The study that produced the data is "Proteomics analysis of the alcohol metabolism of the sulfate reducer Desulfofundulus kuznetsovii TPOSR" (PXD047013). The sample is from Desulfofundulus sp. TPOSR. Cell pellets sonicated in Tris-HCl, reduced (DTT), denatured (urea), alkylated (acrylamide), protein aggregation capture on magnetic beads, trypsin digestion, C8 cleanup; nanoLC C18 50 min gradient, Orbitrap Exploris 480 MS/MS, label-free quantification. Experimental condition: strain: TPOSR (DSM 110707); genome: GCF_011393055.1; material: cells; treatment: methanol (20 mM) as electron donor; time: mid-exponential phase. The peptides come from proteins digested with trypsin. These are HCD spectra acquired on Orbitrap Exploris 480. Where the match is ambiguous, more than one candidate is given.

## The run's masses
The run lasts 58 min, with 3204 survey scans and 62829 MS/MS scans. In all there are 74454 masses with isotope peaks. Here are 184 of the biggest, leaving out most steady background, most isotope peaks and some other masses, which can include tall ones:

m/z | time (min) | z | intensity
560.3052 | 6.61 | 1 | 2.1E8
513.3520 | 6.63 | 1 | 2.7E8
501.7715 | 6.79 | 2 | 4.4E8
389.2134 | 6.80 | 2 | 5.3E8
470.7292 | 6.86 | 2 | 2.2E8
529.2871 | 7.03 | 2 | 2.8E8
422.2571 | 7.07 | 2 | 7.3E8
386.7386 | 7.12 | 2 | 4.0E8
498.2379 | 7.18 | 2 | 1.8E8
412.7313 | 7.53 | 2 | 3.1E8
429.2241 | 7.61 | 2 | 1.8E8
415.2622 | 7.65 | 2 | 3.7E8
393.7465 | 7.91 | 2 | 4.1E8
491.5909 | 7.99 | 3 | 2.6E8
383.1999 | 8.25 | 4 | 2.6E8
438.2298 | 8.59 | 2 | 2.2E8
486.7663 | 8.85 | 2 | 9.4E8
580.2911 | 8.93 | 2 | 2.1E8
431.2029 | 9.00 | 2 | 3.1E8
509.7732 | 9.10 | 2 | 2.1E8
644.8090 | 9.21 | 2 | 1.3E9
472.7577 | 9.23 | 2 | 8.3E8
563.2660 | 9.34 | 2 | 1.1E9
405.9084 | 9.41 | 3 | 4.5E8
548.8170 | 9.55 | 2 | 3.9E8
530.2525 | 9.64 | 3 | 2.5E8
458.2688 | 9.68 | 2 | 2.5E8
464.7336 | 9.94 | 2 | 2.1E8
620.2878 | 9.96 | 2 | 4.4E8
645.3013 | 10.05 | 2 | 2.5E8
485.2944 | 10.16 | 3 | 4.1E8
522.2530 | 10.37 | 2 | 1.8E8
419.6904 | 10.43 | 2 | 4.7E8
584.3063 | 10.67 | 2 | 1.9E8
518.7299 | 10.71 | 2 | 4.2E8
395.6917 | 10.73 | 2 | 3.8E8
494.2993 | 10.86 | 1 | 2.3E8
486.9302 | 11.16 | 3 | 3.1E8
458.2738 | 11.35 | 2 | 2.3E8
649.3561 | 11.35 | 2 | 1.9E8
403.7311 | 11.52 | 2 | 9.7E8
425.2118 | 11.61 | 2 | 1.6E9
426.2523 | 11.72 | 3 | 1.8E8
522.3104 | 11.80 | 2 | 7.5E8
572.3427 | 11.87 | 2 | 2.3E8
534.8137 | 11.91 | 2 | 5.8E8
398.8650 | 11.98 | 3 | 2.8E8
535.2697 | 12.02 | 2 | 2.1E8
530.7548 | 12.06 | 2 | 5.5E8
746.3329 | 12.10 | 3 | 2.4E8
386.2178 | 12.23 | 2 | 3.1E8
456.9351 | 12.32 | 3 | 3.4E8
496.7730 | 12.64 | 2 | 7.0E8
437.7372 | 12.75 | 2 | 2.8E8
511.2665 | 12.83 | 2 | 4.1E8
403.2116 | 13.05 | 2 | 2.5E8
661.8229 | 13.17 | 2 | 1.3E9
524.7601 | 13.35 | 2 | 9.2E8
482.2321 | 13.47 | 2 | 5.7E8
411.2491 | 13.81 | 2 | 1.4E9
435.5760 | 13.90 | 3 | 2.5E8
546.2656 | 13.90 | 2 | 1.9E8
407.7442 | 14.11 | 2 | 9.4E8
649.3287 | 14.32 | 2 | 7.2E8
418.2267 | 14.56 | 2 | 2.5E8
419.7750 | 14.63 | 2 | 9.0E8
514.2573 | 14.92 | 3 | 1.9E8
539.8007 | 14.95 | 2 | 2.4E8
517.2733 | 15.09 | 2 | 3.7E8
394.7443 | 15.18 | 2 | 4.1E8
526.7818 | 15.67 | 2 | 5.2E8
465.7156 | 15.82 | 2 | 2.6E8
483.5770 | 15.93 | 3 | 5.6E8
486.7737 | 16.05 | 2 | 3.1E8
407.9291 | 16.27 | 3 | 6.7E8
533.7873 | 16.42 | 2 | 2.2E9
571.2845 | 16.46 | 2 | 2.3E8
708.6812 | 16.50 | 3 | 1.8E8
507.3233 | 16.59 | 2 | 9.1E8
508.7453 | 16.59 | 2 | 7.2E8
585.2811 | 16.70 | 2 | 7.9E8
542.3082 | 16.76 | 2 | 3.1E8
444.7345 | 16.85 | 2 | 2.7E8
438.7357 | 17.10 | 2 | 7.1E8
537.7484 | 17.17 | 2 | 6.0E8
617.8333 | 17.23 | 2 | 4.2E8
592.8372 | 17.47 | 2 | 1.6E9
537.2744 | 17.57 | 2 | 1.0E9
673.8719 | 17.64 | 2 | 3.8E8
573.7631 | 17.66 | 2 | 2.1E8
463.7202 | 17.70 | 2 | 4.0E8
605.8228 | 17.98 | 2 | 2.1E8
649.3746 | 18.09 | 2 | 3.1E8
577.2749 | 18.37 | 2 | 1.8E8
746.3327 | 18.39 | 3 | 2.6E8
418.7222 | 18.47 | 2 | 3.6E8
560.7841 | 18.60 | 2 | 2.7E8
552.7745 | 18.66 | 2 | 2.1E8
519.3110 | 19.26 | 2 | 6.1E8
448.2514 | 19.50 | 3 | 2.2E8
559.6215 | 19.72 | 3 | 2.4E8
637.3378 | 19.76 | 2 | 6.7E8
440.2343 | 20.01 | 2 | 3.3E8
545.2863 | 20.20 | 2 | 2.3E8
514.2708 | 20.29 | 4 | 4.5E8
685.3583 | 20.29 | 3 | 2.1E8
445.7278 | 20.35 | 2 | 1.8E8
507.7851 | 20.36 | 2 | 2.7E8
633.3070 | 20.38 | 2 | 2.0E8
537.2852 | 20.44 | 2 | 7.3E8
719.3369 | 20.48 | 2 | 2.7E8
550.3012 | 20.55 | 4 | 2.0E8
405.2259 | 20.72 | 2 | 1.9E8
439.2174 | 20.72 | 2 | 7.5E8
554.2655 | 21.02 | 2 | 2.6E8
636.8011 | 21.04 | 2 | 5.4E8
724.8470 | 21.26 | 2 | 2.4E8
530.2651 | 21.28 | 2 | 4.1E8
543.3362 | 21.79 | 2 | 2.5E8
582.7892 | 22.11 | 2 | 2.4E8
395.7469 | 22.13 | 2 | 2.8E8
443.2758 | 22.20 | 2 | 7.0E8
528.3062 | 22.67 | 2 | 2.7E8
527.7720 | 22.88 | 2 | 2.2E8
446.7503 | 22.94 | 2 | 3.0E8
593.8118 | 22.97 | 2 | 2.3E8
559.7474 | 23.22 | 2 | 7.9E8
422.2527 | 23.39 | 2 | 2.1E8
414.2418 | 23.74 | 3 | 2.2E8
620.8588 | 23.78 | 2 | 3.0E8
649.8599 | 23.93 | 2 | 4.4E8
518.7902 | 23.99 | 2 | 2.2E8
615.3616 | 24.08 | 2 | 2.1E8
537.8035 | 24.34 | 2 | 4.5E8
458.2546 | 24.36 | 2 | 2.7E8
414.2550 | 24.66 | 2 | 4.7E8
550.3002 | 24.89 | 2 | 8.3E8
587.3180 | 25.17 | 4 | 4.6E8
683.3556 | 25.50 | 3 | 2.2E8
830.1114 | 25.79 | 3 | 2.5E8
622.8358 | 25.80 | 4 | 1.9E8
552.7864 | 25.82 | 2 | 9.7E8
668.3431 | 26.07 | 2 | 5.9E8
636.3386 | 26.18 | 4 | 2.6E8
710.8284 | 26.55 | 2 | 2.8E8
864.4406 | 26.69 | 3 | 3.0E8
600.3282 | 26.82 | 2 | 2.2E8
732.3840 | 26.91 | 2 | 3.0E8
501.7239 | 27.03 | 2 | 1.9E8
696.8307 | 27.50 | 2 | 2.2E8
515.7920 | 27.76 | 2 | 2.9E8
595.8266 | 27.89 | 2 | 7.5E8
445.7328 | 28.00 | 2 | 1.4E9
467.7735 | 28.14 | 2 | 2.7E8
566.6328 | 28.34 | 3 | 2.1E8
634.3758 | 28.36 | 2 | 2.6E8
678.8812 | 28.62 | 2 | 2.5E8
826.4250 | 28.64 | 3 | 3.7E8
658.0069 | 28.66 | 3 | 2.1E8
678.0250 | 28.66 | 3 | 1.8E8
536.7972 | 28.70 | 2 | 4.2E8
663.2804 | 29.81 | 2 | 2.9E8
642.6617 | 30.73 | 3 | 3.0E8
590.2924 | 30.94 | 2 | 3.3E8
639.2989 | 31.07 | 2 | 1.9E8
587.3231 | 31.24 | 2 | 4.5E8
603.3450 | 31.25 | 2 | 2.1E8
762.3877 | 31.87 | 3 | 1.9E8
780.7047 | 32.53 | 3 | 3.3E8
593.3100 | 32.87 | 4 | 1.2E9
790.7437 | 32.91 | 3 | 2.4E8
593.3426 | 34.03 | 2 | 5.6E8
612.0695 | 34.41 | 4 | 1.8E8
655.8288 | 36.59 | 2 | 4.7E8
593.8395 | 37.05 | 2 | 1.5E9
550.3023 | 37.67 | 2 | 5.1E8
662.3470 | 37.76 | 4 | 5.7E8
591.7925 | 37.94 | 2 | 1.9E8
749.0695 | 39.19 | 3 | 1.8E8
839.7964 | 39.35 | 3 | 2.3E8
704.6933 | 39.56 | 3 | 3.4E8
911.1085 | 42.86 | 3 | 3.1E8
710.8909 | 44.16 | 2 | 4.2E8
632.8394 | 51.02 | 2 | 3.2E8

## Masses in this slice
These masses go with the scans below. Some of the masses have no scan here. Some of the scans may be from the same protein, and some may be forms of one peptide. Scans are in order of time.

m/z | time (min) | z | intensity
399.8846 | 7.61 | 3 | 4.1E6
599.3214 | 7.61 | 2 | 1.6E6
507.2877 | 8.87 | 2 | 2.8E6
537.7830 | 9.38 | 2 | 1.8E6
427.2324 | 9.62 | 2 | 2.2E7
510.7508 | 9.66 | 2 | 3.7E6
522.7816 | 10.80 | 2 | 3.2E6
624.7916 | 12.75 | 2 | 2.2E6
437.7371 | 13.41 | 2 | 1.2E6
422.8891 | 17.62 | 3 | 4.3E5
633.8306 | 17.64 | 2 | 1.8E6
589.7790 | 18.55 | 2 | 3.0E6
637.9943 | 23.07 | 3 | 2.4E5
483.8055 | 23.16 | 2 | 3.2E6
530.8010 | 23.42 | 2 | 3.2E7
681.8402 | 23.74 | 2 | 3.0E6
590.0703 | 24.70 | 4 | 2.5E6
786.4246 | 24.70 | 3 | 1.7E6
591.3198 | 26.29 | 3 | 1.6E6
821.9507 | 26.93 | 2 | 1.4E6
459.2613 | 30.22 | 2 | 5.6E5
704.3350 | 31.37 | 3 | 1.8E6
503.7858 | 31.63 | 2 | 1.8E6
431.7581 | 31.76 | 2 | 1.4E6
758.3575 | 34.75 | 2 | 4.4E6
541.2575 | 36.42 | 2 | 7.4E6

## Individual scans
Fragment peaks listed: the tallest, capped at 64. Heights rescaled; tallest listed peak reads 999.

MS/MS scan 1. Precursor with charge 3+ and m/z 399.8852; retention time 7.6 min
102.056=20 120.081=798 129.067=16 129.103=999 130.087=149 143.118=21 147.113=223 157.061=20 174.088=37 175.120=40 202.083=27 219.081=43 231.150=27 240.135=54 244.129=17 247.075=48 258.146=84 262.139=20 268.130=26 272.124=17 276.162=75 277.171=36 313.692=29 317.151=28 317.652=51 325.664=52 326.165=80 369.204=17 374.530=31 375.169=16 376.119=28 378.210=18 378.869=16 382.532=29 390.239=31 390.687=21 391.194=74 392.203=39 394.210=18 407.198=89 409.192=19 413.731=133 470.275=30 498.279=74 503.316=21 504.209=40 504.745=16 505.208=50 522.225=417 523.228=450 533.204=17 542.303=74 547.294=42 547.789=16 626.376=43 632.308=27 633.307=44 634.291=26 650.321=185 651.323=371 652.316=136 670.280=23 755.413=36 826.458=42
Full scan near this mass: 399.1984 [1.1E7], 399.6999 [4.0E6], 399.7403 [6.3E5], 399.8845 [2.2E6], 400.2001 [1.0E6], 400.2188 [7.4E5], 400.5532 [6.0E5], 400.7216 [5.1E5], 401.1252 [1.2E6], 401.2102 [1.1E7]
Interpreted peaks: 102.06 [imm(E)] | 174.09 [a2] | 175.12 [y1] | 202.08 [b2] | 313.69 [y5++] | 369.20 [y6-H2O++] | 378.21 [y6++] | 394.21 [precursor-NH3+++] | 413.73 [y7++] | 470.28 [y8++] | 498.28 [y4] | 542.30 [y10++] | 626.38 [y5] | 755.41 [y6] | 826.46 [y7]
Peptide matches:
- NSGIAEKVSHR, high

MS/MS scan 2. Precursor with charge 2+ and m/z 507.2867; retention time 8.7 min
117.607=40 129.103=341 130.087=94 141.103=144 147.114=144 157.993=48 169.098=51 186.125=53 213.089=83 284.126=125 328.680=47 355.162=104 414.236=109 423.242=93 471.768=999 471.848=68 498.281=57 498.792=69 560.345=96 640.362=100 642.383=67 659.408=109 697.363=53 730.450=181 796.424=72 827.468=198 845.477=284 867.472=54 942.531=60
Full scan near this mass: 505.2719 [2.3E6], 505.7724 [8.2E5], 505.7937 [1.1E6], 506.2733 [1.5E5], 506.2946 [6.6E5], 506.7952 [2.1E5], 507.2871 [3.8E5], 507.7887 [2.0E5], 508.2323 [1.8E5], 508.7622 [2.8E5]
Interpreted peaks: 129.10 [y1-H2O] | 130.09 [y1-NH3] | 141.10 [a2] | 147.11 [y1] | 169.10 [b2] | 213.09 [PD internal] | 284.13 [b3] | 355.16 [b4] | 414.24 [y4-H2O] | 423.24 [y8++] | 471.77 [y9++] | 498.28 [precursor-H2O++] | 560.35 [y5] | 642.38 [y6-NH3] | 659.41 [y6] | 697.36 [b7] | 730.45 [y7] | 796.42 [b8] | 827.47 [y8-H2O] | 845.48 [y8] | 867.47 [b9] | 942.53 [y9]
Peptide matches:
- APDAVKDVAK, very high

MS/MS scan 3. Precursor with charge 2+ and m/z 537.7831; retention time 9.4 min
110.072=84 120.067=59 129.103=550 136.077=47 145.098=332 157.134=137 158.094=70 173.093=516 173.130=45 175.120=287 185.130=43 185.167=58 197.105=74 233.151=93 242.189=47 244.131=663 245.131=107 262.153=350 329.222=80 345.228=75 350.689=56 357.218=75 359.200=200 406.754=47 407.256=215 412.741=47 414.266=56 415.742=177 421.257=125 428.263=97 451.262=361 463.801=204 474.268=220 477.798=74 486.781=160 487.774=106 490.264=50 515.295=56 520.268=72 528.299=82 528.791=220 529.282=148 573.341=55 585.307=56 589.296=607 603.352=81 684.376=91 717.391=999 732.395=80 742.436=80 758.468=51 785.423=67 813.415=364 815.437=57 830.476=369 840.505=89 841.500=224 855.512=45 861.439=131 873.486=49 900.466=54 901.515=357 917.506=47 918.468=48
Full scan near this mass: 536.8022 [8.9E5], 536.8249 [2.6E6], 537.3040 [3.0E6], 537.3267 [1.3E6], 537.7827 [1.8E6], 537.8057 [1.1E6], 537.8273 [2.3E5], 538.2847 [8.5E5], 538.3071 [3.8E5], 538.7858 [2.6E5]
Interpreted peaks: 158.09 [y1-NH3] | 175.12 [y1] | 197.11 [b2-NH3] | 245.13 [y2-NH3] | 262.15 [y2] | 490.26 [y4] | 585.31 [b5] | 603.35 [y5] | 684.38 [b6] | 732.40 [y6] | 785.42 [a7] | 813.42 [b7] | 861.44 [y7]
Peptide matches:
- GREELVESR, very high

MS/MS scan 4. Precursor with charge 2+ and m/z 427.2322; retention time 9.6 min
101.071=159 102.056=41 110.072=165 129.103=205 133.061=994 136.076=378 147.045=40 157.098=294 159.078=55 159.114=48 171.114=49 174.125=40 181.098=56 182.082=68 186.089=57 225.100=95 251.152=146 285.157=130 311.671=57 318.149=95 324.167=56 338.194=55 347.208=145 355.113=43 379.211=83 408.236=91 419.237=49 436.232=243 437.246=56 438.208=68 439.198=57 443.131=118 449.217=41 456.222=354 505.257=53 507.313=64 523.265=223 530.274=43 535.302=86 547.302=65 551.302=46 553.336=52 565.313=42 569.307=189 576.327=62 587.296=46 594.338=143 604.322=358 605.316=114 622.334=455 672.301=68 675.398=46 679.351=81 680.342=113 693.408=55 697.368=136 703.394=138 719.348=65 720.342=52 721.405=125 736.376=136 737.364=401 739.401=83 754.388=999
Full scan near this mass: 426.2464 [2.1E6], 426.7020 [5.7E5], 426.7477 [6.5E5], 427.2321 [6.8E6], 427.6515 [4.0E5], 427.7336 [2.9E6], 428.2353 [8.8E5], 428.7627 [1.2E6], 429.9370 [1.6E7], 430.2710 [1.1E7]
Interpreted peaks: 101.07 [imm(Q)] | 110.07 [imm(H)] | 129.10 [a2] | 133.06 [y1] | 157.10 [b2] | 186.09 [GQ internal] | 225.10 [HS internal] | 251.15 [LH internal] | 285.16 [b3] | 311.67 [b6++] | 324.17 [HSV internal] | 379.21 [QLH internal] | 436.23 [GQLH internal] | 438.21 [y4-H2O] | 439.20 [y4-NH3] | 456.22 [y4] | 535.30 [b5] | 551.30 [y5-H2O] | 569.31 [y5] | 594.34 [a6] | 604.32 [b6-H2O] | 622.33 [b6] | 679.35 [y6-H2O] | 680.34 [y6-NH3] | 693.41 [a7] | 697.37 [y6] | 703.39 [b7-H2O] | 721.41 [b7] | 736.38 [y7-H2O] | 737.36 [y7-NH3] | 754.39 [y7]
Peptide matches:
- VGQLHSVN, very high

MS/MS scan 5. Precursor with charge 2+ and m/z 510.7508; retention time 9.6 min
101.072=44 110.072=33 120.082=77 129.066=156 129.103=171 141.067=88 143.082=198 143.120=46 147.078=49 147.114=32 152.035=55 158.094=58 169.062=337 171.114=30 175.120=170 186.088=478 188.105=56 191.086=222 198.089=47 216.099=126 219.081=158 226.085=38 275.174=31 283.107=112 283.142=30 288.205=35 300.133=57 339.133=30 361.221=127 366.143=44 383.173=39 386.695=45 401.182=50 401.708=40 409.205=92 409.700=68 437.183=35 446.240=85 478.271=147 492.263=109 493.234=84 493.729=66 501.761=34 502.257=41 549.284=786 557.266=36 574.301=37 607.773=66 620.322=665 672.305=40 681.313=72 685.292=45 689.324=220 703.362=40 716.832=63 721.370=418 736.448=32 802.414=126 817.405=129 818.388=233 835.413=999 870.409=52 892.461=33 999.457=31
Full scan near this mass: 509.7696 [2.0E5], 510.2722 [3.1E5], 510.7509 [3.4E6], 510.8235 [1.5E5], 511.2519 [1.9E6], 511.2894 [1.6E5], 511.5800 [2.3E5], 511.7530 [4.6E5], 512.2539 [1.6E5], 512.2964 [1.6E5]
Interpreted peaks: 101.07 [imm(Q)] | 129.07 [AG internal] | 158.09 [a2] | 169.06 [b2-NH3] | 175.12 [y1] | 186.09 [b2] | 188.11 [NT-CO internal] | 191.09 [MS-CO internal] | 198.09 [NT-H2O internal] | 216.10 [NT internal] | 219.08 [MS internal] | 283.11 [b3-NH3] | 300.13 [b3] | 361.22 [y3] | 383.17 [b4-H2O] | 401.18 [b4] | 409.21 [y8-H2O++] | 409.70 [y8-NH3++] | 492.26 [y4] | 549.28 [y5] | 620.32 [y6] | 703.36 [y7-H2O] | 721.37 [y7] | 817.41 [y8-H2O] | 818.39 [y8-NH3] | 835.41 [y8]
Peptide matches:
- GQNTAGMSVR, very high

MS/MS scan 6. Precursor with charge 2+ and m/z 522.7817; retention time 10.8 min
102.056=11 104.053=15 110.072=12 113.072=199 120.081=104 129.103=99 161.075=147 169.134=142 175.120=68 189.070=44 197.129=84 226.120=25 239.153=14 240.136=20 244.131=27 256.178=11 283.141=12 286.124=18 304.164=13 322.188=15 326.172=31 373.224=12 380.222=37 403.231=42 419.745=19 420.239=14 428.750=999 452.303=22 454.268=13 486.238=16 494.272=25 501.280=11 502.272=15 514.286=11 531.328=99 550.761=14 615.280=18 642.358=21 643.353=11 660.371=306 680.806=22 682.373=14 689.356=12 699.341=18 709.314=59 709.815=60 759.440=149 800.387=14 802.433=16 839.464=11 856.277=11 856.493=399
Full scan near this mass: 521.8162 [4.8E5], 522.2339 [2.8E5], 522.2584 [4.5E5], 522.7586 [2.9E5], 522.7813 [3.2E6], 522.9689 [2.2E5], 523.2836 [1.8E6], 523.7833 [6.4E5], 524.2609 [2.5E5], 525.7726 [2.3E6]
Interpreted peaks: 102.06 [imm(E)] | 104.05 [imm(M)] | 161.08 [a2] | 169.13 [PV-CO internal] | 175.12 [y1] | 189.07 [b2] | 197.13 [PV internal] | 286.12 [b3] | 304.16 [y2] | 326.17 [PVE internal] | 380.22 [y6++] | 403.23 [y3] | 419.75 [y7-H2O++] | 420.24 [y7-NH3++] | 428.75 [y7++] | 454.27 [PVEK internal] | 494.27 [y8++] | 531.33 [y4] | 642.36 [y5-H2O] | 660.37 [y5] | 759.44 [y6] | 839.46 [y7-NH3] | 856.49 [y7]
Peptide matches:
- GMPVEKVER, very high

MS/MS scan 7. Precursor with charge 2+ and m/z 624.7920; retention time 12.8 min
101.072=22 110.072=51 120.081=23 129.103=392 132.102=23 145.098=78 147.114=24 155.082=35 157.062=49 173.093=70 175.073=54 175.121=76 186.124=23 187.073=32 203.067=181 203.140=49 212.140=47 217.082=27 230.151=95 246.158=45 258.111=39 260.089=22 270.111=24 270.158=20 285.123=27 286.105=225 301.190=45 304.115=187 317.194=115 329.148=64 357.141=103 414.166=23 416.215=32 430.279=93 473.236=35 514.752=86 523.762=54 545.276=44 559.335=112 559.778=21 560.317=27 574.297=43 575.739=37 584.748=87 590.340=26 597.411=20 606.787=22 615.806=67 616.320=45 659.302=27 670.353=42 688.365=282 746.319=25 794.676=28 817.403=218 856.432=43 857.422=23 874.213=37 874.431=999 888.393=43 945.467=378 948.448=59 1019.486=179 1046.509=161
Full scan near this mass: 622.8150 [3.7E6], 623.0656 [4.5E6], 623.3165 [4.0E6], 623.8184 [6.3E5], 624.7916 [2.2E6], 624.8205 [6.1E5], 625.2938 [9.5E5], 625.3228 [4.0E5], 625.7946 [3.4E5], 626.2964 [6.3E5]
Interpreted peaks: 145.10 [TA-CO internal] | 155.08 [TA-H2O internal] | 173.09 [TA internal] | 175.07 [a2] | 175.12 [y1] | 187.07 [GE internal] | 203.07 [b2] | 217.08 [DT internal] | 246.16 [y2] | 258.11 [AGE internal] | 286.11 [b3-H2O] | 304.12 [b3] | 317.19 [y3] | 357.14 [b4-H2O] | 414.17 [b5-H2O] | 430.28 [y4] | 473.24 [y9++] | 514.75 [y10-H2O++] | 523.76 [y10++] | 670.35 [y6-H2O] | 688.37 [y6] | 817.40 [y7] | 874.43 [y8] | 945.47 [y9] | 1046.51 [y10]
Peptide matches:
- SDTAGEEEIAAR, very high

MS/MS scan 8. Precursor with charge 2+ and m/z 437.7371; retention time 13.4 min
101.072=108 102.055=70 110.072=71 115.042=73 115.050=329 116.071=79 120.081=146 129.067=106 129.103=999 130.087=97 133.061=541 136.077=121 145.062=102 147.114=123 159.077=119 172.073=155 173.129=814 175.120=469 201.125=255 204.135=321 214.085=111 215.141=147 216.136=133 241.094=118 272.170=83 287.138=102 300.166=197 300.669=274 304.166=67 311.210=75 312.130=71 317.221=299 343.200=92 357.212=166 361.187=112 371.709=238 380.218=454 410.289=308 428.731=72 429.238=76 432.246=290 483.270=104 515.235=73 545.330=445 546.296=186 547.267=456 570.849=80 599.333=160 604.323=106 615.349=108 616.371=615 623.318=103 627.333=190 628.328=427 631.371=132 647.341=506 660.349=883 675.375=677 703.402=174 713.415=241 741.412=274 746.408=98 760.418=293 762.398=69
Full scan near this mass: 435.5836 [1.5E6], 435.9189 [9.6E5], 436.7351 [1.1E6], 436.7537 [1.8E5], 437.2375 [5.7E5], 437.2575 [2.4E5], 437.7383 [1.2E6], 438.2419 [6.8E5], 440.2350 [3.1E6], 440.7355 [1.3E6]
Interpreted peaks: 115.05 [b2] | 129.10 [y1-H2O] | 130.09 [y1-NH3] | 147.11 [y1] | 172.07 [b3] | 204.14 [y2] | 241.09 [b4-H2O] | 312.13 [b5-H2O] | 317.22 [y3] | 343.20 [y7-H2O++] | 371.71 [y8-H2O++] | 428.73 [precursor-H2O++] | 432.25 [y4] | 545.33 [y5] | 599.33 [y6-NH3] | 616.37 [y6] | 703.40 [y7] | 760.42 [y8]
Peptide matches:
- GGGSAIDIGK, very high

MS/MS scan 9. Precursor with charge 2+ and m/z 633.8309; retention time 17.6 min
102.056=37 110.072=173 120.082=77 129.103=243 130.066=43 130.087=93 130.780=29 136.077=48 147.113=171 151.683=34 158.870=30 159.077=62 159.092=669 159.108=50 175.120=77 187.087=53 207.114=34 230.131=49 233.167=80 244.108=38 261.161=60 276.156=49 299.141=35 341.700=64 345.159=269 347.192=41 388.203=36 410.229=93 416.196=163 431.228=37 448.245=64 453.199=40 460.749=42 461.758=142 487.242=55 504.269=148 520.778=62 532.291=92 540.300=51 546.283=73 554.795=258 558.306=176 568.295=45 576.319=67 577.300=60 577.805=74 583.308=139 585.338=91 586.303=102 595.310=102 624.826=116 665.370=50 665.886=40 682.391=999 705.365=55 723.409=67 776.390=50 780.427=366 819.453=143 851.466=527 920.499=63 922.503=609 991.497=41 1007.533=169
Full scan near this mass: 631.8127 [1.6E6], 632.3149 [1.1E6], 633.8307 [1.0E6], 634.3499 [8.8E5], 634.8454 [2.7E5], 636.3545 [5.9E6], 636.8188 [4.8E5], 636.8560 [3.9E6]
Interpreted peaks: 102.06 [imm(E)] | 120.08 [imm(F)] | 129.10 [y1-H2O] | 130.09 [y1-NH3] | 147.11 [y1] | 159.08 [b2] | 159.09 [imm(W)] | 244.11 [GW internal] | 276.16 [y2] | 345.16 [b3] | 347.19 [y3] | 416.20 [b4] | 448.25 [y4] | 461.76 [y9++] | 546.28 [y10-NH3++] | 554.80 [y10++] | 577.30 [y5-H2O] | 583.31 [y11++] | 595.31 [y5] | 624.83 [precursor-H2O++] | 723.41 [y6] | 780.43 [y7] | 851.47 [y8] | 922.50 [y9] | 991.50 [b10]
Peptide matches:
- TGWAAGKFTAEK, very high

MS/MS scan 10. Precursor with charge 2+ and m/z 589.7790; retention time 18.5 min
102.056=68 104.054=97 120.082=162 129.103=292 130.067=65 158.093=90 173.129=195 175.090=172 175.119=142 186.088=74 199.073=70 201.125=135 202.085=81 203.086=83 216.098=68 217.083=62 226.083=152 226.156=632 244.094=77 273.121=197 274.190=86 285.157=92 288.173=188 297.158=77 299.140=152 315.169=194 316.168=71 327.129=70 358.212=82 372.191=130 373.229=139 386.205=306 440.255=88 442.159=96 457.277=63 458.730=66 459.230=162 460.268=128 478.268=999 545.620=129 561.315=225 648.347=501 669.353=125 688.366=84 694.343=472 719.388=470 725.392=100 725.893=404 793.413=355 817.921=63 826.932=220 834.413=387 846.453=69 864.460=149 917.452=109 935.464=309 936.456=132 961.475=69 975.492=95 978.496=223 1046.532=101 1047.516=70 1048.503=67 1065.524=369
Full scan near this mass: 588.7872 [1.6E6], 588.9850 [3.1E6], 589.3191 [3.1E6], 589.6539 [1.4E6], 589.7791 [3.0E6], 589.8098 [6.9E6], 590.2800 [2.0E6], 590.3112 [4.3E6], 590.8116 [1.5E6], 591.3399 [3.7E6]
Interpreted peaks: 102.06 [a1] | 158.09 [y1-NH3] | 175.12 [y1] | 216.10 [a2] | 226.08 [b2-H2O] | 244.09 [b2] | 274.19 [y2] | 316.17 [y5-NH3++] | 327.13 [b3-H2O] | 442.16 [b4-H2O] | 459.23 [y8-H2O++] | 460.27 [y3] | 561.32 [y4] | 648.35 [y5] | 719.39 [y6] | 834.41 [y7] | 917.45 [y8-H2O] | 935.46 [y8]
Peptide matches:
- ENTDASTWVR, very high

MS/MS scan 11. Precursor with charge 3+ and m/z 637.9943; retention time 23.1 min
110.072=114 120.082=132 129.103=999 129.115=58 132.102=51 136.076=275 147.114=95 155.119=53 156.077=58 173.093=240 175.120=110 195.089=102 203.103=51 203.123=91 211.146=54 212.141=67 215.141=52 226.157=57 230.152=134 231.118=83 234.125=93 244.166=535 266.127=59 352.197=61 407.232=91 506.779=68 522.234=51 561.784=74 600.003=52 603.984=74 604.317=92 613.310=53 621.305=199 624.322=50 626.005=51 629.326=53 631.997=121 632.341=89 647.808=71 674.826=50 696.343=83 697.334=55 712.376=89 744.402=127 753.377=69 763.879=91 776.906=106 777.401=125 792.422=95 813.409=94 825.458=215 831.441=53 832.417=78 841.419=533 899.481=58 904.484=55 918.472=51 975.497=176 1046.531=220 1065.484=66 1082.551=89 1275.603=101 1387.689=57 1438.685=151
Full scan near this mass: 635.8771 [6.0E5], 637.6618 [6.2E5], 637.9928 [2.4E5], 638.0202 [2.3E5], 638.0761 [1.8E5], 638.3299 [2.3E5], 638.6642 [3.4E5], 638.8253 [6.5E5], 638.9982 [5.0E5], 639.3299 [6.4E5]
Interpreted peaks: 120.08 [imm(F)] | 129.10 [y1-H2O] | 129.12 [imm(R)] | 136.08 [imm(Y)] | 147.11 [y1] | 212.14 [b2-H2O] | 226.16 [y2-H2O] | 230.15 [b2] | 244.17 [y2] | 407.23 [y3] | 603.98 [y15+++] | 604.32 [y15+++ M+1] | 632.00 [precursor-NH3+++] | 647.81 [b11++] | 696.34 [b12++] | 712.38 [y12++] | 776.91 [y13++] | 832.42 [y14-H2O++] | 841.42 [y14++]
Peptide matches:
- TKEEMVRFDGTPIYPK with an M+1 precursor, high

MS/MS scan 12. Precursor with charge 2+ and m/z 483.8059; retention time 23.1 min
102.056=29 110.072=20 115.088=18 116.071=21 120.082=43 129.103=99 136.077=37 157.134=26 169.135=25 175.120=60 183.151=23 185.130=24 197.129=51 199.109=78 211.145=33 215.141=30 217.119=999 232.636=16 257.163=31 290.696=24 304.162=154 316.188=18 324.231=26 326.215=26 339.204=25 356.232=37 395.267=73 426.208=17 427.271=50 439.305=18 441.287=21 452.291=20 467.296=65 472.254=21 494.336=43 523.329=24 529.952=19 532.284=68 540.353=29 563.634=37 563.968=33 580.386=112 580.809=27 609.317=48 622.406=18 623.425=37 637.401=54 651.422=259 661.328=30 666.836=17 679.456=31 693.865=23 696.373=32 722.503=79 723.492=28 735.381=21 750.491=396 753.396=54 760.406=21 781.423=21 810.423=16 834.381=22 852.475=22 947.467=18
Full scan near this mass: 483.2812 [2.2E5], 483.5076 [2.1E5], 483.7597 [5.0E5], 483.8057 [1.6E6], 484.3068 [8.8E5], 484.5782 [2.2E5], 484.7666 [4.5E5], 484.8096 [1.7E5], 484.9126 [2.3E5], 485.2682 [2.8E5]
Interpreted peaks: 102.06 [y1-H2O] | 157.13 [IA-CO internal] | 169.14 [VP-CO internal] | 183.15 [PI-CO internal] | 185.13 [IA internal] | 197.13 [VP internal] | 199.11 [y2-H2O] | 211.15 [PI internal] | 217.12 [y2] | 257.16 [b3] | 290.70 [b6++] | 316.19 [y3] | 324.23 [PII internal] | 326.22 [b7++] | 339.20 [GAPI internal] | 395.27 [APII internal] | 439.31 [a5] | 467.30 [b5] | 494.34 [PIIAV internal] | 580.39 [b6] | 623.43 [a7] | 651.42 [b7] | 750.49 [b8]
Peptide matches:
- KGAPIIAVPT, very high

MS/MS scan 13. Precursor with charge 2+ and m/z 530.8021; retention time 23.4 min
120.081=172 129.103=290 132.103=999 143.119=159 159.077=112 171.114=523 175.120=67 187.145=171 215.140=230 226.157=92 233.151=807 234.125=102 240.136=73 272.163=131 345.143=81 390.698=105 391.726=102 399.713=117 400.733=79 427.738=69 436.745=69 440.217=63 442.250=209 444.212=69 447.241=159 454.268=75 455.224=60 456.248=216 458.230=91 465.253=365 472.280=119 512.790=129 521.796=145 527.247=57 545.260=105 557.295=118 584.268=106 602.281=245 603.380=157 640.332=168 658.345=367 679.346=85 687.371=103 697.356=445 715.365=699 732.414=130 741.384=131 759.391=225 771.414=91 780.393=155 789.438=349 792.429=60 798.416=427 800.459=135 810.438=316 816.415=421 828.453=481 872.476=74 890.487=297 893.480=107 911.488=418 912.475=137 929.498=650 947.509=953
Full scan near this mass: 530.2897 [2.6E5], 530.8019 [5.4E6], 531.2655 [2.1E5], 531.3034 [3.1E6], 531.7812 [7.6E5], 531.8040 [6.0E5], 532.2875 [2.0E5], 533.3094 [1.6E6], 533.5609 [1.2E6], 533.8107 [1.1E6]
Interpreted peaks: 132.10 [y1] | 143.12 [a2] | 159.08 [GT internal] | 171.11 [b2] | 215.14 [y2-H2O] | 233.15 [y2] | 272.16 [b3] | 345.14 [GTGE internal] | 436.75 [y8-H2O++] | 440.22 [b5-H2O] | 444.21 [GEKE internal] | 456.25 [b9-H2O++] | 458.23 [b5] | 465.25 [b9++] | 472.28 [KELT internal] | 521.80 [precursor-H2O++] | 603.38 [y5] | 687.37 [a7] | 697.36 [b7-H2O] | 715.37 [b7] | 732.41 [y6] | 789.44 [y7] | 800.46 [a8] | 810.44 [b8-H2O] | 828.45 [b8] | 872.48 [y8-H2O] | 890.49 [y8] | 911.49 [b9-H2O] | 912.48 [b9-NH3] | 929.50 [b9] | 947.51 [y9]
Peptide matches:
- IGTGEKELTL, very high

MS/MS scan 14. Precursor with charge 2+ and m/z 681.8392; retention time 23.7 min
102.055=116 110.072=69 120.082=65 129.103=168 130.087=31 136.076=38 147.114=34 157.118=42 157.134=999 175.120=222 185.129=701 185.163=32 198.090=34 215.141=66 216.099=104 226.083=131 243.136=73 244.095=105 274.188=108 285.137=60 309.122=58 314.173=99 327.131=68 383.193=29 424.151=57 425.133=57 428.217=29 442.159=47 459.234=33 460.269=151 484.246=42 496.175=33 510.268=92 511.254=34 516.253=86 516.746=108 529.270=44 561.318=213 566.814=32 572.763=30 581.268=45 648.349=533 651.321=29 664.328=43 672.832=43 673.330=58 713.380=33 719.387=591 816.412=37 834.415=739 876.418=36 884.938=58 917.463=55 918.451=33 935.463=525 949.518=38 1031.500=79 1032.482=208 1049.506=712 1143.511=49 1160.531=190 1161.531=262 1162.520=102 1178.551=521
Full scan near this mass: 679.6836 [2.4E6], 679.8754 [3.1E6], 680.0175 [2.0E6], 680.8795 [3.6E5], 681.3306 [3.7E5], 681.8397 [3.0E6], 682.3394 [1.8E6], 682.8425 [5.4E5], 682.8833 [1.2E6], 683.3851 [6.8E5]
Relative to scan 10, this peptide measures about 184.12 Da heavier. Recurring here: scan 10's y1, y2, y3, y4, y5, y6, y7 and y8. Shifted by that mass: scan 10's b2 to 428.22 (b4 here).
Interpreted peaks: 102.06 [imm(E)] | 157.13 [a2] | 175.12 [y1] | 185.13 [b2] | 198.09 [NT-H2O internal] | 215.14 [LE-CO internal] | 216.10 [NT internal] | 226.08 [EN-H2O internal] | 243.14 [LE internal] | 244.10 [EN internal] | 274.19 [y2] | 314.17 [b3] | 428.22 [b4] | 459.23 [y8-H2O++] | 460.27 [y3] | 511.25 [b5-H2O] | 516.25 [y9-H2O++] | 516.75 [y9-NH3++] | 561.32 [y4] | 581.27 [y10-NH3++] | 648.35 [y5] | 672.83 [precursor-H2O++] | 673.33 [precursor-NH3++] | 719.39 [y6] | 816.41 [y7-H2O] | 834.42 [y7] | 935.46 [y8] | 1031.50 [y9-H2O] | 1032.48 [y9-NH3] | 1049.51 [y9] | 1160.53 [y10-H2O] | 1161.53 [y10-NH3] | 1178.55 [y10]
Peptide matches:
- ALENTDASTWVR, very high

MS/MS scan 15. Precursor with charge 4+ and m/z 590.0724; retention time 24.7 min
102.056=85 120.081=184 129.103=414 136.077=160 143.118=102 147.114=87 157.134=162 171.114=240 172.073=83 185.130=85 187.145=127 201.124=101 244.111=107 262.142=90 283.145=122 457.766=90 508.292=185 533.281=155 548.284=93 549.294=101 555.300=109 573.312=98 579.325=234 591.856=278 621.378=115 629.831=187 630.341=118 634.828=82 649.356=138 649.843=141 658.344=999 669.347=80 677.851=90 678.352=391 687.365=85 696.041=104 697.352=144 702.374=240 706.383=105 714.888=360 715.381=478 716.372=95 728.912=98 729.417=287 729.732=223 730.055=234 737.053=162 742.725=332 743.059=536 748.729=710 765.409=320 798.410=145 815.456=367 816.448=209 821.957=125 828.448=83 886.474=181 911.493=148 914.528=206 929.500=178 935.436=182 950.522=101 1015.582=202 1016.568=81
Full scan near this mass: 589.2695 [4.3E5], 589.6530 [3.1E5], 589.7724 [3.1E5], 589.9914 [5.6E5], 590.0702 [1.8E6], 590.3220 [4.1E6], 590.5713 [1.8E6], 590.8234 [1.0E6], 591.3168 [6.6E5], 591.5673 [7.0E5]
Relative to scan 13, the neutral mass is about 1296.67 Da heavier. Shared peaks include scan 13's b2, b8 and b9.
Interpreted peaks: 102.06 [imm(E)] | 120.08 [imm(F)] | 129.10 [y1-H2O] | 143.12 [a2] | 147.11 [y1] | 171.11 [b2] | 172.07 [GN internal] | 201.12 [TV internal] | 262.14 [y2] | 457.77 [y7++] | 508.29 [y8++] | 555.30 [y4] | 629.83 [y10++] | 658.34 [y11++] | 696.04 [y18+++] | 697.35 [b7-H2O] | 702.37 [y5] | 706.38 [y12-NH3++] | 714.89 [y12++] | 729.73 [y19+++] | 748.73 [y20+++] | 765.41 [y13++] | 815.46 [y6] | 821.96 [y14++] | 828.45 [b8] | 886.47 [y15++] | 911.49 [b9-H2O] | 914.53 [y7] | 929.50 [b9] | 950.52 [y16++] | 1015.58 [y8]
Peptide matches:
- IGTGEKELTLGNETVLFRHDK, very high

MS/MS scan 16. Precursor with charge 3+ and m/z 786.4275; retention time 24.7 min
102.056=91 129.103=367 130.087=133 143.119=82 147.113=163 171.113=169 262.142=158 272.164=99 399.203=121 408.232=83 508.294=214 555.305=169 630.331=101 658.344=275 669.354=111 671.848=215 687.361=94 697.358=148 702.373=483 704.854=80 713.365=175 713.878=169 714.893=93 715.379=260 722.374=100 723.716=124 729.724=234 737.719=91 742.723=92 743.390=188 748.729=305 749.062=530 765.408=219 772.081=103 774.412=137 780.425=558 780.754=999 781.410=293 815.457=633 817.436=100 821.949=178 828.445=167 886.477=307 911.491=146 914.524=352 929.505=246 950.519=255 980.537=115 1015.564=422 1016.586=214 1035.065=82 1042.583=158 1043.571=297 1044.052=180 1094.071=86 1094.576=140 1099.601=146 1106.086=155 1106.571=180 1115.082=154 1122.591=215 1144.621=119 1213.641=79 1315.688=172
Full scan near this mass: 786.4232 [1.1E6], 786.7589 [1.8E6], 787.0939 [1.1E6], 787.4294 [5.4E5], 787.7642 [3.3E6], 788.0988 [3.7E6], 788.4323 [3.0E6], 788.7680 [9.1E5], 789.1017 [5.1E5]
The same neutral mass as scan 15, in a different charge state and at about the same time. Shared peaks include that scan's y11++, y12++, y13++, y14++, y15++, y16++, y19+++ and y20+++.
Interpreted peaks: 102.06 [imm(E)] | 129.10 [y1-H2O] | 130.09 [y1-NH3] | 143.12 [a2] | 147.11 [y1] | 171.11 [b2] | 262.14 [y2] | 272.16 [b3] | 399.20 [y3] | 408.23 [y6++] | 508.29 [y8++] | 555.31 [y4] | 658.34 [y11++] | 671.85 [b13++] | 697.36 [b7-H2O] | 702.37 [y5] | 713.37 [b14-H2O++] | 714.89 [y12++] | 715.38 [b7] | 722.37 [b14++] | 729.72 [y19+++] | 748.73 [y20+++] | 749.06 [y20+++ M+1] | 765.41 [y13++] | 780.43 [precursor-H2O+++] | 780.75 [precursor-NH3+++] | 815.46 [y6] | 821.95 [y14++] | 828.45 [b8] | 886.48 [y15++] | 911.49 [b9-H2O] | 914.52 [y7] | 929.51 [b9] | 950.52 [y16++] | 1015.56 [y8] | 1042.58 [b10] | 1043.57 [y18++] | 1094.07 [y19++] | 1094.58 [y19++ M+1] | 1099.60 [b11] | 1106.09 [b20++] | 1122.59 [y20++] | 1144.62 [y9] | 1213.64 [b12] | 1315.69 [y11]
Peptide matches:
- IGTGEKELTLGNETVLFRHDK, very high

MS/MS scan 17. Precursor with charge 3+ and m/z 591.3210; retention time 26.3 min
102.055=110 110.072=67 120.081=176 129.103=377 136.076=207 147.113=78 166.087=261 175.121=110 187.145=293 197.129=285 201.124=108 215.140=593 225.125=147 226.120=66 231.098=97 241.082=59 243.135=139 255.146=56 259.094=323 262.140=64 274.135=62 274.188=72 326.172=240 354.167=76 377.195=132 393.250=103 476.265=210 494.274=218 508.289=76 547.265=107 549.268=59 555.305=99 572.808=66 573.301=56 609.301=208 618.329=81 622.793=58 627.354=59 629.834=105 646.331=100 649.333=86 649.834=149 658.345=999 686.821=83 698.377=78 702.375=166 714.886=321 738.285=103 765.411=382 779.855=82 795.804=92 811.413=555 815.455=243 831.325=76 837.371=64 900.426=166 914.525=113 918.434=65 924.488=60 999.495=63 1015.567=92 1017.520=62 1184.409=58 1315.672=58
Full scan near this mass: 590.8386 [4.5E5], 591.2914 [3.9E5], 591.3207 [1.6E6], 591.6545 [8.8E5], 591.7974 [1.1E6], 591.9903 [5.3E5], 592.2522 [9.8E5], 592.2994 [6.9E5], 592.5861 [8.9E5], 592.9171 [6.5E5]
Relative to scan 15, this peptide measures about 585.32 Da lighter. Shared peaks include that scan's y6, y7, y8, y8++, y10++, y11++, y12++ and y13++. Shifted by that mass: that scan's b8 to 243.14 (b2 here).
Interpreted peaks: 102.06 [a1] | 110.07 [imm(H)] | 120.08 [imm(F)] | 129.10 [y1-H2O] | 147.11 [y1] | 201.12 [TV internal] | 215.14 [a2] | 225.13 [b2-H2O] | 231.10 [ET internal] | 243.14 [b2] | 262.14 [y2] | 326.17 [b3-H2O] | 508.29 [y8++] | 555.31 [y4] | 572.81 [y9++] | 629.83 [y10++] | 649.33 [y11-H2O++] | 649.83 [y11-NH3++] | 658.35 [y11++] | 702.38 [y5] | 714.89 [y12++] | 765.41 [y13++] | 815.46 [y6] | 914.53 [y7] | 1015.57 [y8] | 1315.67 [y11]
Peptide matches:
- ELTLGNETVLFRHDK, very high

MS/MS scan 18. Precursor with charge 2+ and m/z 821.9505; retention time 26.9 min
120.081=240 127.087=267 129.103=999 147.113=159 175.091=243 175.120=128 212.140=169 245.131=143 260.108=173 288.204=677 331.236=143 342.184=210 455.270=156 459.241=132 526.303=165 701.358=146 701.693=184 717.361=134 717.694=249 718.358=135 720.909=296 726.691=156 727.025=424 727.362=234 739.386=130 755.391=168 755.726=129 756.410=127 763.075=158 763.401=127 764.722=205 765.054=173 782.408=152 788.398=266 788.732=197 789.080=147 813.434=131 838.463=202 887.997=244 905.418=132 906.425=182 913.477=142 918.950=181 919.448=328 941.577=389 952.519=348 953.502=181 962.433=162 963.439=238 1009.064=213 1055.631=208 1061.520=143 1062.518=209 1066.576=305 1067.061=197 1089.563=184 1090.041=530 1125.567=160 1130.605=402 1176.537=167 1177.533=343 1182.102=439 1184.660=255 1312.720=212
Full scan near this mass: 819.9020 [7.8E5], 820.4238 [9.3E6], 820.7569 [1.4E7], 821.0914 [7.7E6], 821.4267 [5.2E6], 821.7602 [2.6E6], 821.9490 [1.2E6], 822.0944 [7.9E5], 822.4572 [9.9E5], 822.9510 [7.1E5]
Interpreted peaks: 129.10 [y1-H2O] | 147.11 [y1] | 175.09 [a2] | 331.24 [y3] | 459.24 [b4] | 720.91 [y13++] | 813.43 [precursor-NH3++] | 941.58 [y9] | 1184.66 [y11] | 1312.72 [y12]
Peptide matches:
- MAKQENPLTDAIALK, high

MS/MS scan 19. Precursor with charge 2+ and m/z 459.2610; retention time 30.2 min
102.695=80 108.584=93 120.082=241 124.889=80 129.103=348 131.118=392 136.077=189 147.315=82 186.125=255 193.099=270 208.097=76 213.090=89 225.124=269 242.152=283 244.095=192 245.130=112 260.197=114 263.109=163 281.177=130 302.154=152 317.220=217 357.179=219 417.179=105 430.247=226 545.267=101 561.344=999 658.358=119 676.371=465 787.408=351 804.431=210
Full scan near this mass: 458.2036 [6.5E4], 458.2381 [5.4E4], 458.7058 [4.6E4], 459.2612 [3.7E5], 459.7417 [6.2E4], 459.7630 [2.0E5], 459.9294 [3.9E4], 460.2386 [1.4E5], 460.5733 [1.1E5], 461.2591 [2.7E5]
Interpreted peaks: 120.08 [imm(F)] | 186.13 [GK internal] | 213.09 [DP internal] | 225.12 [b2-NH3] | 242.15 [b2] | 244.10 [QD internal] | 245.13 [PF internal] | 260.20 [y2] | 281.18 [y5++] | 302.15 [PFG internal] | 317.22 [y3] | 357.18 [b3] | 417.18 [DPFG internal] | 430.25 [PFGK internal] | 561.34 [y5] | 658.36 [y6-H2O] | 676.37 [y6] | 787.41 [y7-NH3] | 804.43 [y7]
Peptide matches:
- IQDPFGKL, very high

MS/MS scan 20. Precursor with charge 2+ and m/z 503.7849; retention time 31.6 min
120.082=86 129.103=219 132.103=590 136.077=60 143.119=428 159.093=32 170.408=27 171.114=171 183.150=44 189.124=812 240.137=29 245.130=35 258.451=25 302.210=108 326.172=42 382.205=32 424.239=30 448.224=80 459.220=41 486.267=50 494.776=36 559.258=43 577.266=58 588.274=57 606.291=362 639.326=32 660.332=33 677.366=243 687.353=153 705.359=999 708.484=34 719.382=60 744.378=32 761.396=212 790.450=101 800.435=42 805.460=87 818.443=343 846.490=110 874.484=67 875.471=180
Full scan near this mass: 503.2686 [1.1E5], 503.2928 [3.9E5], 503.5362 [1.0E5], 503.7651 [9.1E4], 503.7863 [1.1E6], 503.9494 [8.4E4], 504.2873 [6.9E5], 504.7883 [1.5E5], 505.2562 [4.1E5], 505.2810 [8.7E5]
Interpreted peaks: 120.08 [imm(F)] | 132.10 [y1] | 171.11 [y2-H2O] | 189.12 [y2] | 240.14 [b2-H2O] | 302.21 [y3] | 459.22 [b5] | 494.78 [precursor-H2O++] | 588.27 [b6-H2O] | 606.29 [b6] | 677.37 [a7] | 687.35 [b7-H2O] | 705.36 [b7] | 790.45 [a8] | 800.44 [b8-H2O] | 818.44 [b8] | 875.47 [b9]
Peptide matches:
- KEGGSFVIGL, very high

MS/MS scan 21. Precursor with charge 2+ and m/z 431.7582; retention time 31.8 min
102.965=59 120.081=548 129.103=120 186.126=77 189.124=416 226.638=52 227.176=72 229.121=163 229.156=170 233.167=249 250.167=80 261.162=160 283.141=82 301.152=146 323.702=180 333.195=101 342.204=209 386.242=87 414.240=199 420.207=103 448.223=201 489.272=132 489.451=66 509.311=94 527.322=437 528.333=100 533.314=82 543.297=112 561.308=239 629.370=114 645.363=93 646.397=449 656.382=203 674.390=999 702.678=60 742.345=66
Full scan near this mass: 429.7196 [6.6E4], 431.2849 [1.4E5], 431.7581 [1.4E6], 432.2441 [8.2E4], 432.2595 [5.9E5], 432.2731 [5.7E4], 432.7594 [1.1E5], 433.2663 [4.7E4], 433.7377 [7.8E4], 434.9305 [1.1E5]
Interpreted peaks: 120.08 [imm(F)] | 186.13 [b2] | 189.12 [y2] | 229.12 [VE internal] | 333.20 [b3] | 342.20 [VEI internal] | 489.27 [FVEI internal] | 533.31 [a5] | 543.30 [b5-H2O] | 561.31 [b5] | 646.40 [a6] | 656.38 [b6-H2O] | 674.39 [b6]
Peptide matches:
- KGFVEIVA, high

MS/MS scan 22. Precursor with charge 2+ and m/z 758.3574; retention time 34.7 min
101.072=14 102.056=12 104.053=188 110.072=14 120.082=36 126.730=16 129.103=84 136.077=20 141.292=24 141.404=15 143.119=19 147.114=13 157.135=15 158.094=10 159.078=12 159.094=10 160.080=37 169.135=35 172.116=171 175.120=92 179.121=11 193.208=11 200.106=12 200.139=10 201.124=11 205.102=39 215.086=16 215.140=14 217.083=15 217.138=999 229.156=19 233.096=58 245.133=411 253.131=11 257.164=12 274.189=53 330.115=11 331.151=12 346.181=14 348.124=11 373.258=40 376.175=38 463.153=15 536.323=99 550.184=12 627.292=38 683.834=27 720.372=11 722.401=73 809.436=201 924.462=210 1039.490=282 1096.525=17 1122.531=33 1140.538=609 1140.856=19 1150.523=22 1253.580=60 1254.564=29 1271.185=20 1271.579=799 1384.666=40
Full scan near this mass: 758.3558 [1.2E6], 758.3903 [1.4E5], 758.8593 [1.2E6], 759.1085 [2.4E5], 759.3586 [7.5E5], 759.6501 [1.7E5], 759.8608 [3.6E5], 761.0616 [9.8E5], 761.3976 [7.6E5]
Interpreted peaks: 104.05 [imm(M)] | 136.08 [imm(Y)] | 158.09 [y1-NH3] | 159.09 [imm(W)] | 175.12 [y1] | 205.10 [MT-CO internal] | 215.09 [MT-H2O internal] | 217.08 [TD internal] | 217.14 [a2] | 233.10 [MT internal] | 245.13 [b2] | 257.16 [y2-NH3] | 274.19 [y2] | 330.12 [MTD-H2O internal] | 346.18 [IMT internal] | 348.12 [MTD internal] | 373.26 [y3] | 376.18 [b3] | 463.15 [MTDD internal] | 536.32 [y4] | 627.29 [y10-H2O++] | 683.83 [y11-H2O++] | 722.40 [y5] | 809.44 [y6] | 924.46 [y7] | 1039.49 [y8] | 1122.53 [y9-H2O] | 1140.54 [y9] | 1253.58 [y10-H2O] | 1254.56 [y10-NH3] | 1271.58 [y10] | 1384.67 [y11]
Peptide matches:
- MIMTDDSWYVVR, very high

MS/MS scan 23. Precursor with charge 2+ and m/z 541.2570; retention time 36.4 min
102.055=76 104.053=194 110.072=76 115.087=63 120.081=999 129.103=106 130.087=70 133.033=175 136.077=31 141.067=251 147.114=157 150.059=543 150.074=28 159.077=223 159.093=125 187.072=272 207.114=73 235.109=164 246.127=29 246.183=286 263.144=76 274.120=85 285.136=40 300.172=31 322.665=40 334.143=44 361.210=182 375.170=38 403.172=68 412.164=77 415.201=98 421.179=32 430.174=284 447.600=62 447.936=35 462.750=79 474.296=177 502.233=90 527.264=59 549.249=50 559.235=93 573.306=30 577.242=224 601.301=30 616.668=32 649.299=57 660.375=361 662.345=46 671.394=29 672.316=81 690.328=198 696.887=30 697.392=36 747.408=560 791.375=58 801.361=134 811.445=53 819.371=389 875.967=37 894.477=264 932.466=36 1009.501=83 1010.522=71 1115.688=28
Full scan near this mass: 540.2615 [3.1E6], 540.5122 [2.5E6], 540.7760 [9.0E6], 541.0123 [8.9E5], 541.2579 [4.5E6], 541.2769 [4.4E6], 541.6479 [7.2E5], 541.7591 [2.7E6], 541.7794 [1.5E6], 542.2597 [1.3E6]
Interpreted peaks: no ion series assigned
Peptide matches: not identified
Some peaks fit a peptide that may have been co-isolated: ADFSWLDVK, 2+, precursor 540.78. Ions: 147.11 [y1] | 187.07 [b2] | 246.18 [y2] | 334.14 [b3] | 361.21 [y3] | 474.30 [y4] | 660.38 [y5] | 747.41 [y6] | 894.48 [y7] | 1009.50 [y8]

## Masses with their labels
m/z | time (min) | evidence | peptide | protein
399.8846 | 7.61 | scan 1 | NSGIAEKVSHR | CO-methylating acetyl-CoA synthase corrinoid iron-sulfur protein large subunit (A0A1M6DNA6)
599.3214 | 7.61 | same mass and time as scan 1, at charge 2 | NSGIAEKVSHR | CO-methylating acetyl-CoA synthase corrinoid iron-sulfur protein large subunit (A0A1M6DNA6)
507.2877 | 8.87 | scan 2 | APDAVKDVAK | Immunoglobulin-like domain of spore germination (A0A1M6HEX4)
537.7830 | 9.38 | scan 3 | GREELVESR | DUF3883 domain-containing protein (A0A6N7ISX4)
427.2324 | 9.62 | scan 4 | VGQLHSVN | CO-methylating acetyl-CoA synthase corrinoid iron-sulfur protein large subunit (A0A1M6DNA6)
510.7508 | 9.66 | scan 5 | GQNTAGMSVR | Iron-containing alcohol dehydrogenase (A0A6N7IR89)
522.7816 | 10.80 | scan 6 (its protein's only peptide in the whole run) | GMPVEKVER | Uncharacterized protein (A0A1M6MW32) (rests on one peptide)
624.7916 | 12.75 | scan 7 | SDTAGEEEIAAR | CO-methylating acetyl-CoA synthase corrinoid iron-sulfur protein large subunit (A0A1M6DNA6)
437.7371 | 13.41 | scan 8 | GGGSAIDIGK | Iron-containing alcohol dehydrogenase (A0A6N7IR89)
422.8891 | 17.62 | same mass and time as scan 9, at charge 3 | TGWAAGKFTAEK | CO-methylating acetyl-CoA synthase corrinoid iron-sulfur protein large subunit (A0A1M6DNA6)
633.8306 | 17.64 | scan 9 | TGWAAGKFTAEK | CO-methylating acetyl-CoA synthase corrinoid iron-sulfur protein large subunit (A0A1M6DNA6)
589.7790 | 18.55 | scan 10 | ENTDASTWVR | Immunoglobulin-like domain of spore germination (A0A1M6HEX4)
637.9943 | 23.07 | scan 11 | TKEEMVRFDGTPIYPK with an M+1 precursor | DUF3883 domain-containing protein (A0A6N7ISX4)
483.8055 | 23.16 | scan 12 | KGAPIIAVPT | Iron-containing alcohol dehydrogenase (A0A6N7IR89)
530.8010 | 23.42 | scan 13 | IGTGEKELTL | CO-methylating acetyl-CoA synthase corrinoid iron-sulfur protein large subunit (A0A1M6DNA6)
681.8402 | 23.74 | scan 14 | ALENTDASTWVR | Immunoglobulin-like domain of spore germination (A0A1M6HEX4)
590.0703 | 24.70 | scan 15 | IGTGEKELTLGNETVLFRHDK | CO-methylating acetyl-CoA synthase corrinoid iron-sulfur protein large subunit (A0A1M6DNA6)
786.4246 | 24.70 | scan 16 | IGTGEKELTLGNETVLFRHDK | CO-methylating acetyl-CoA synthase corrinoid iron-sulfur protein large subunit (A0A1M6DNA6)
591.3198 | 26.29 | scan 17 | ELTLGNETVLFRHDK | CO-methylating acetyl-CoA synthase corrinoid iron-sulfur protein large subunit (A0A1M6DNA6)
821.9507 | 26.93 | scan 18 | MAKQENPLTDAIALK | Iron-containing alcohol dehydrogenase (A0A6N7IR89)
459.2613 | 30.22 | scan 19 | IQDPFGKL | DUF3883 domain-containing protein (A0A6N7ISX4)
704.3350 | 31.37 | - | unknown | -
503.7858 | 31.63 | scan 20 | KEGGSFVIGL | Iron-containing alcohol dehydrogenase (A0A6N7IR89)
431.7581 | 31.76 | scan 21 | KGFVEIVA | Immunoglobulin-like domain of spore germination (A0A1M6HEX4)
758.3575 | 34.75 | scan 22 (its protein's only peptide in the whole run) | MIMTDDSWYVVR | nusG (rests on one peptide)
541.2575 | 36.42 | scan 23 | unknown | -

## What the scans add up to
- Scans 1, 4, 7, 9, 13, 15, 16 and 17: 7 peptides of CO-methylating acetyl-CoA synthase corrinoid iron-sulfur protein large subunit (SAMN02745219_00979, A0A1M6DNA6, Desulfofundulus thermosubterraneus). These scans cover residues 66-86, 99-110, 122-129, 374-385 and 392-402 of its 445 residues.
- Scans 2, 10, 14 and 21: 4 peptides of Immunoglobulin-like domain of spore germination (SAMN02745219_01996, A0A1M6HEX4, Desulfofundulus thermosubterraneus). These scans cover residues 53-74 and 258-265 of its 282 residues.
- Scans 3, 11 and 19: 3 peptides of DUF3883 domain-containing protein (GFC01_12355, A0A6N7ISX4, Desulfofundulus thermobenzoicus). These scans cover residues 363-378, 903-911 and 1178-1185 of its 1207 residues.
- Scans 5, 8, 12, 18 and 20: 5 peptides of Iron-containing alcohol dehydrogenase (GFC01_10190, A0A6N7IR89, Desulfofundulus thermobenzoicus). These scans cover residues 91-110, 134-143, 209-223 and 313-322 of its 400 residues.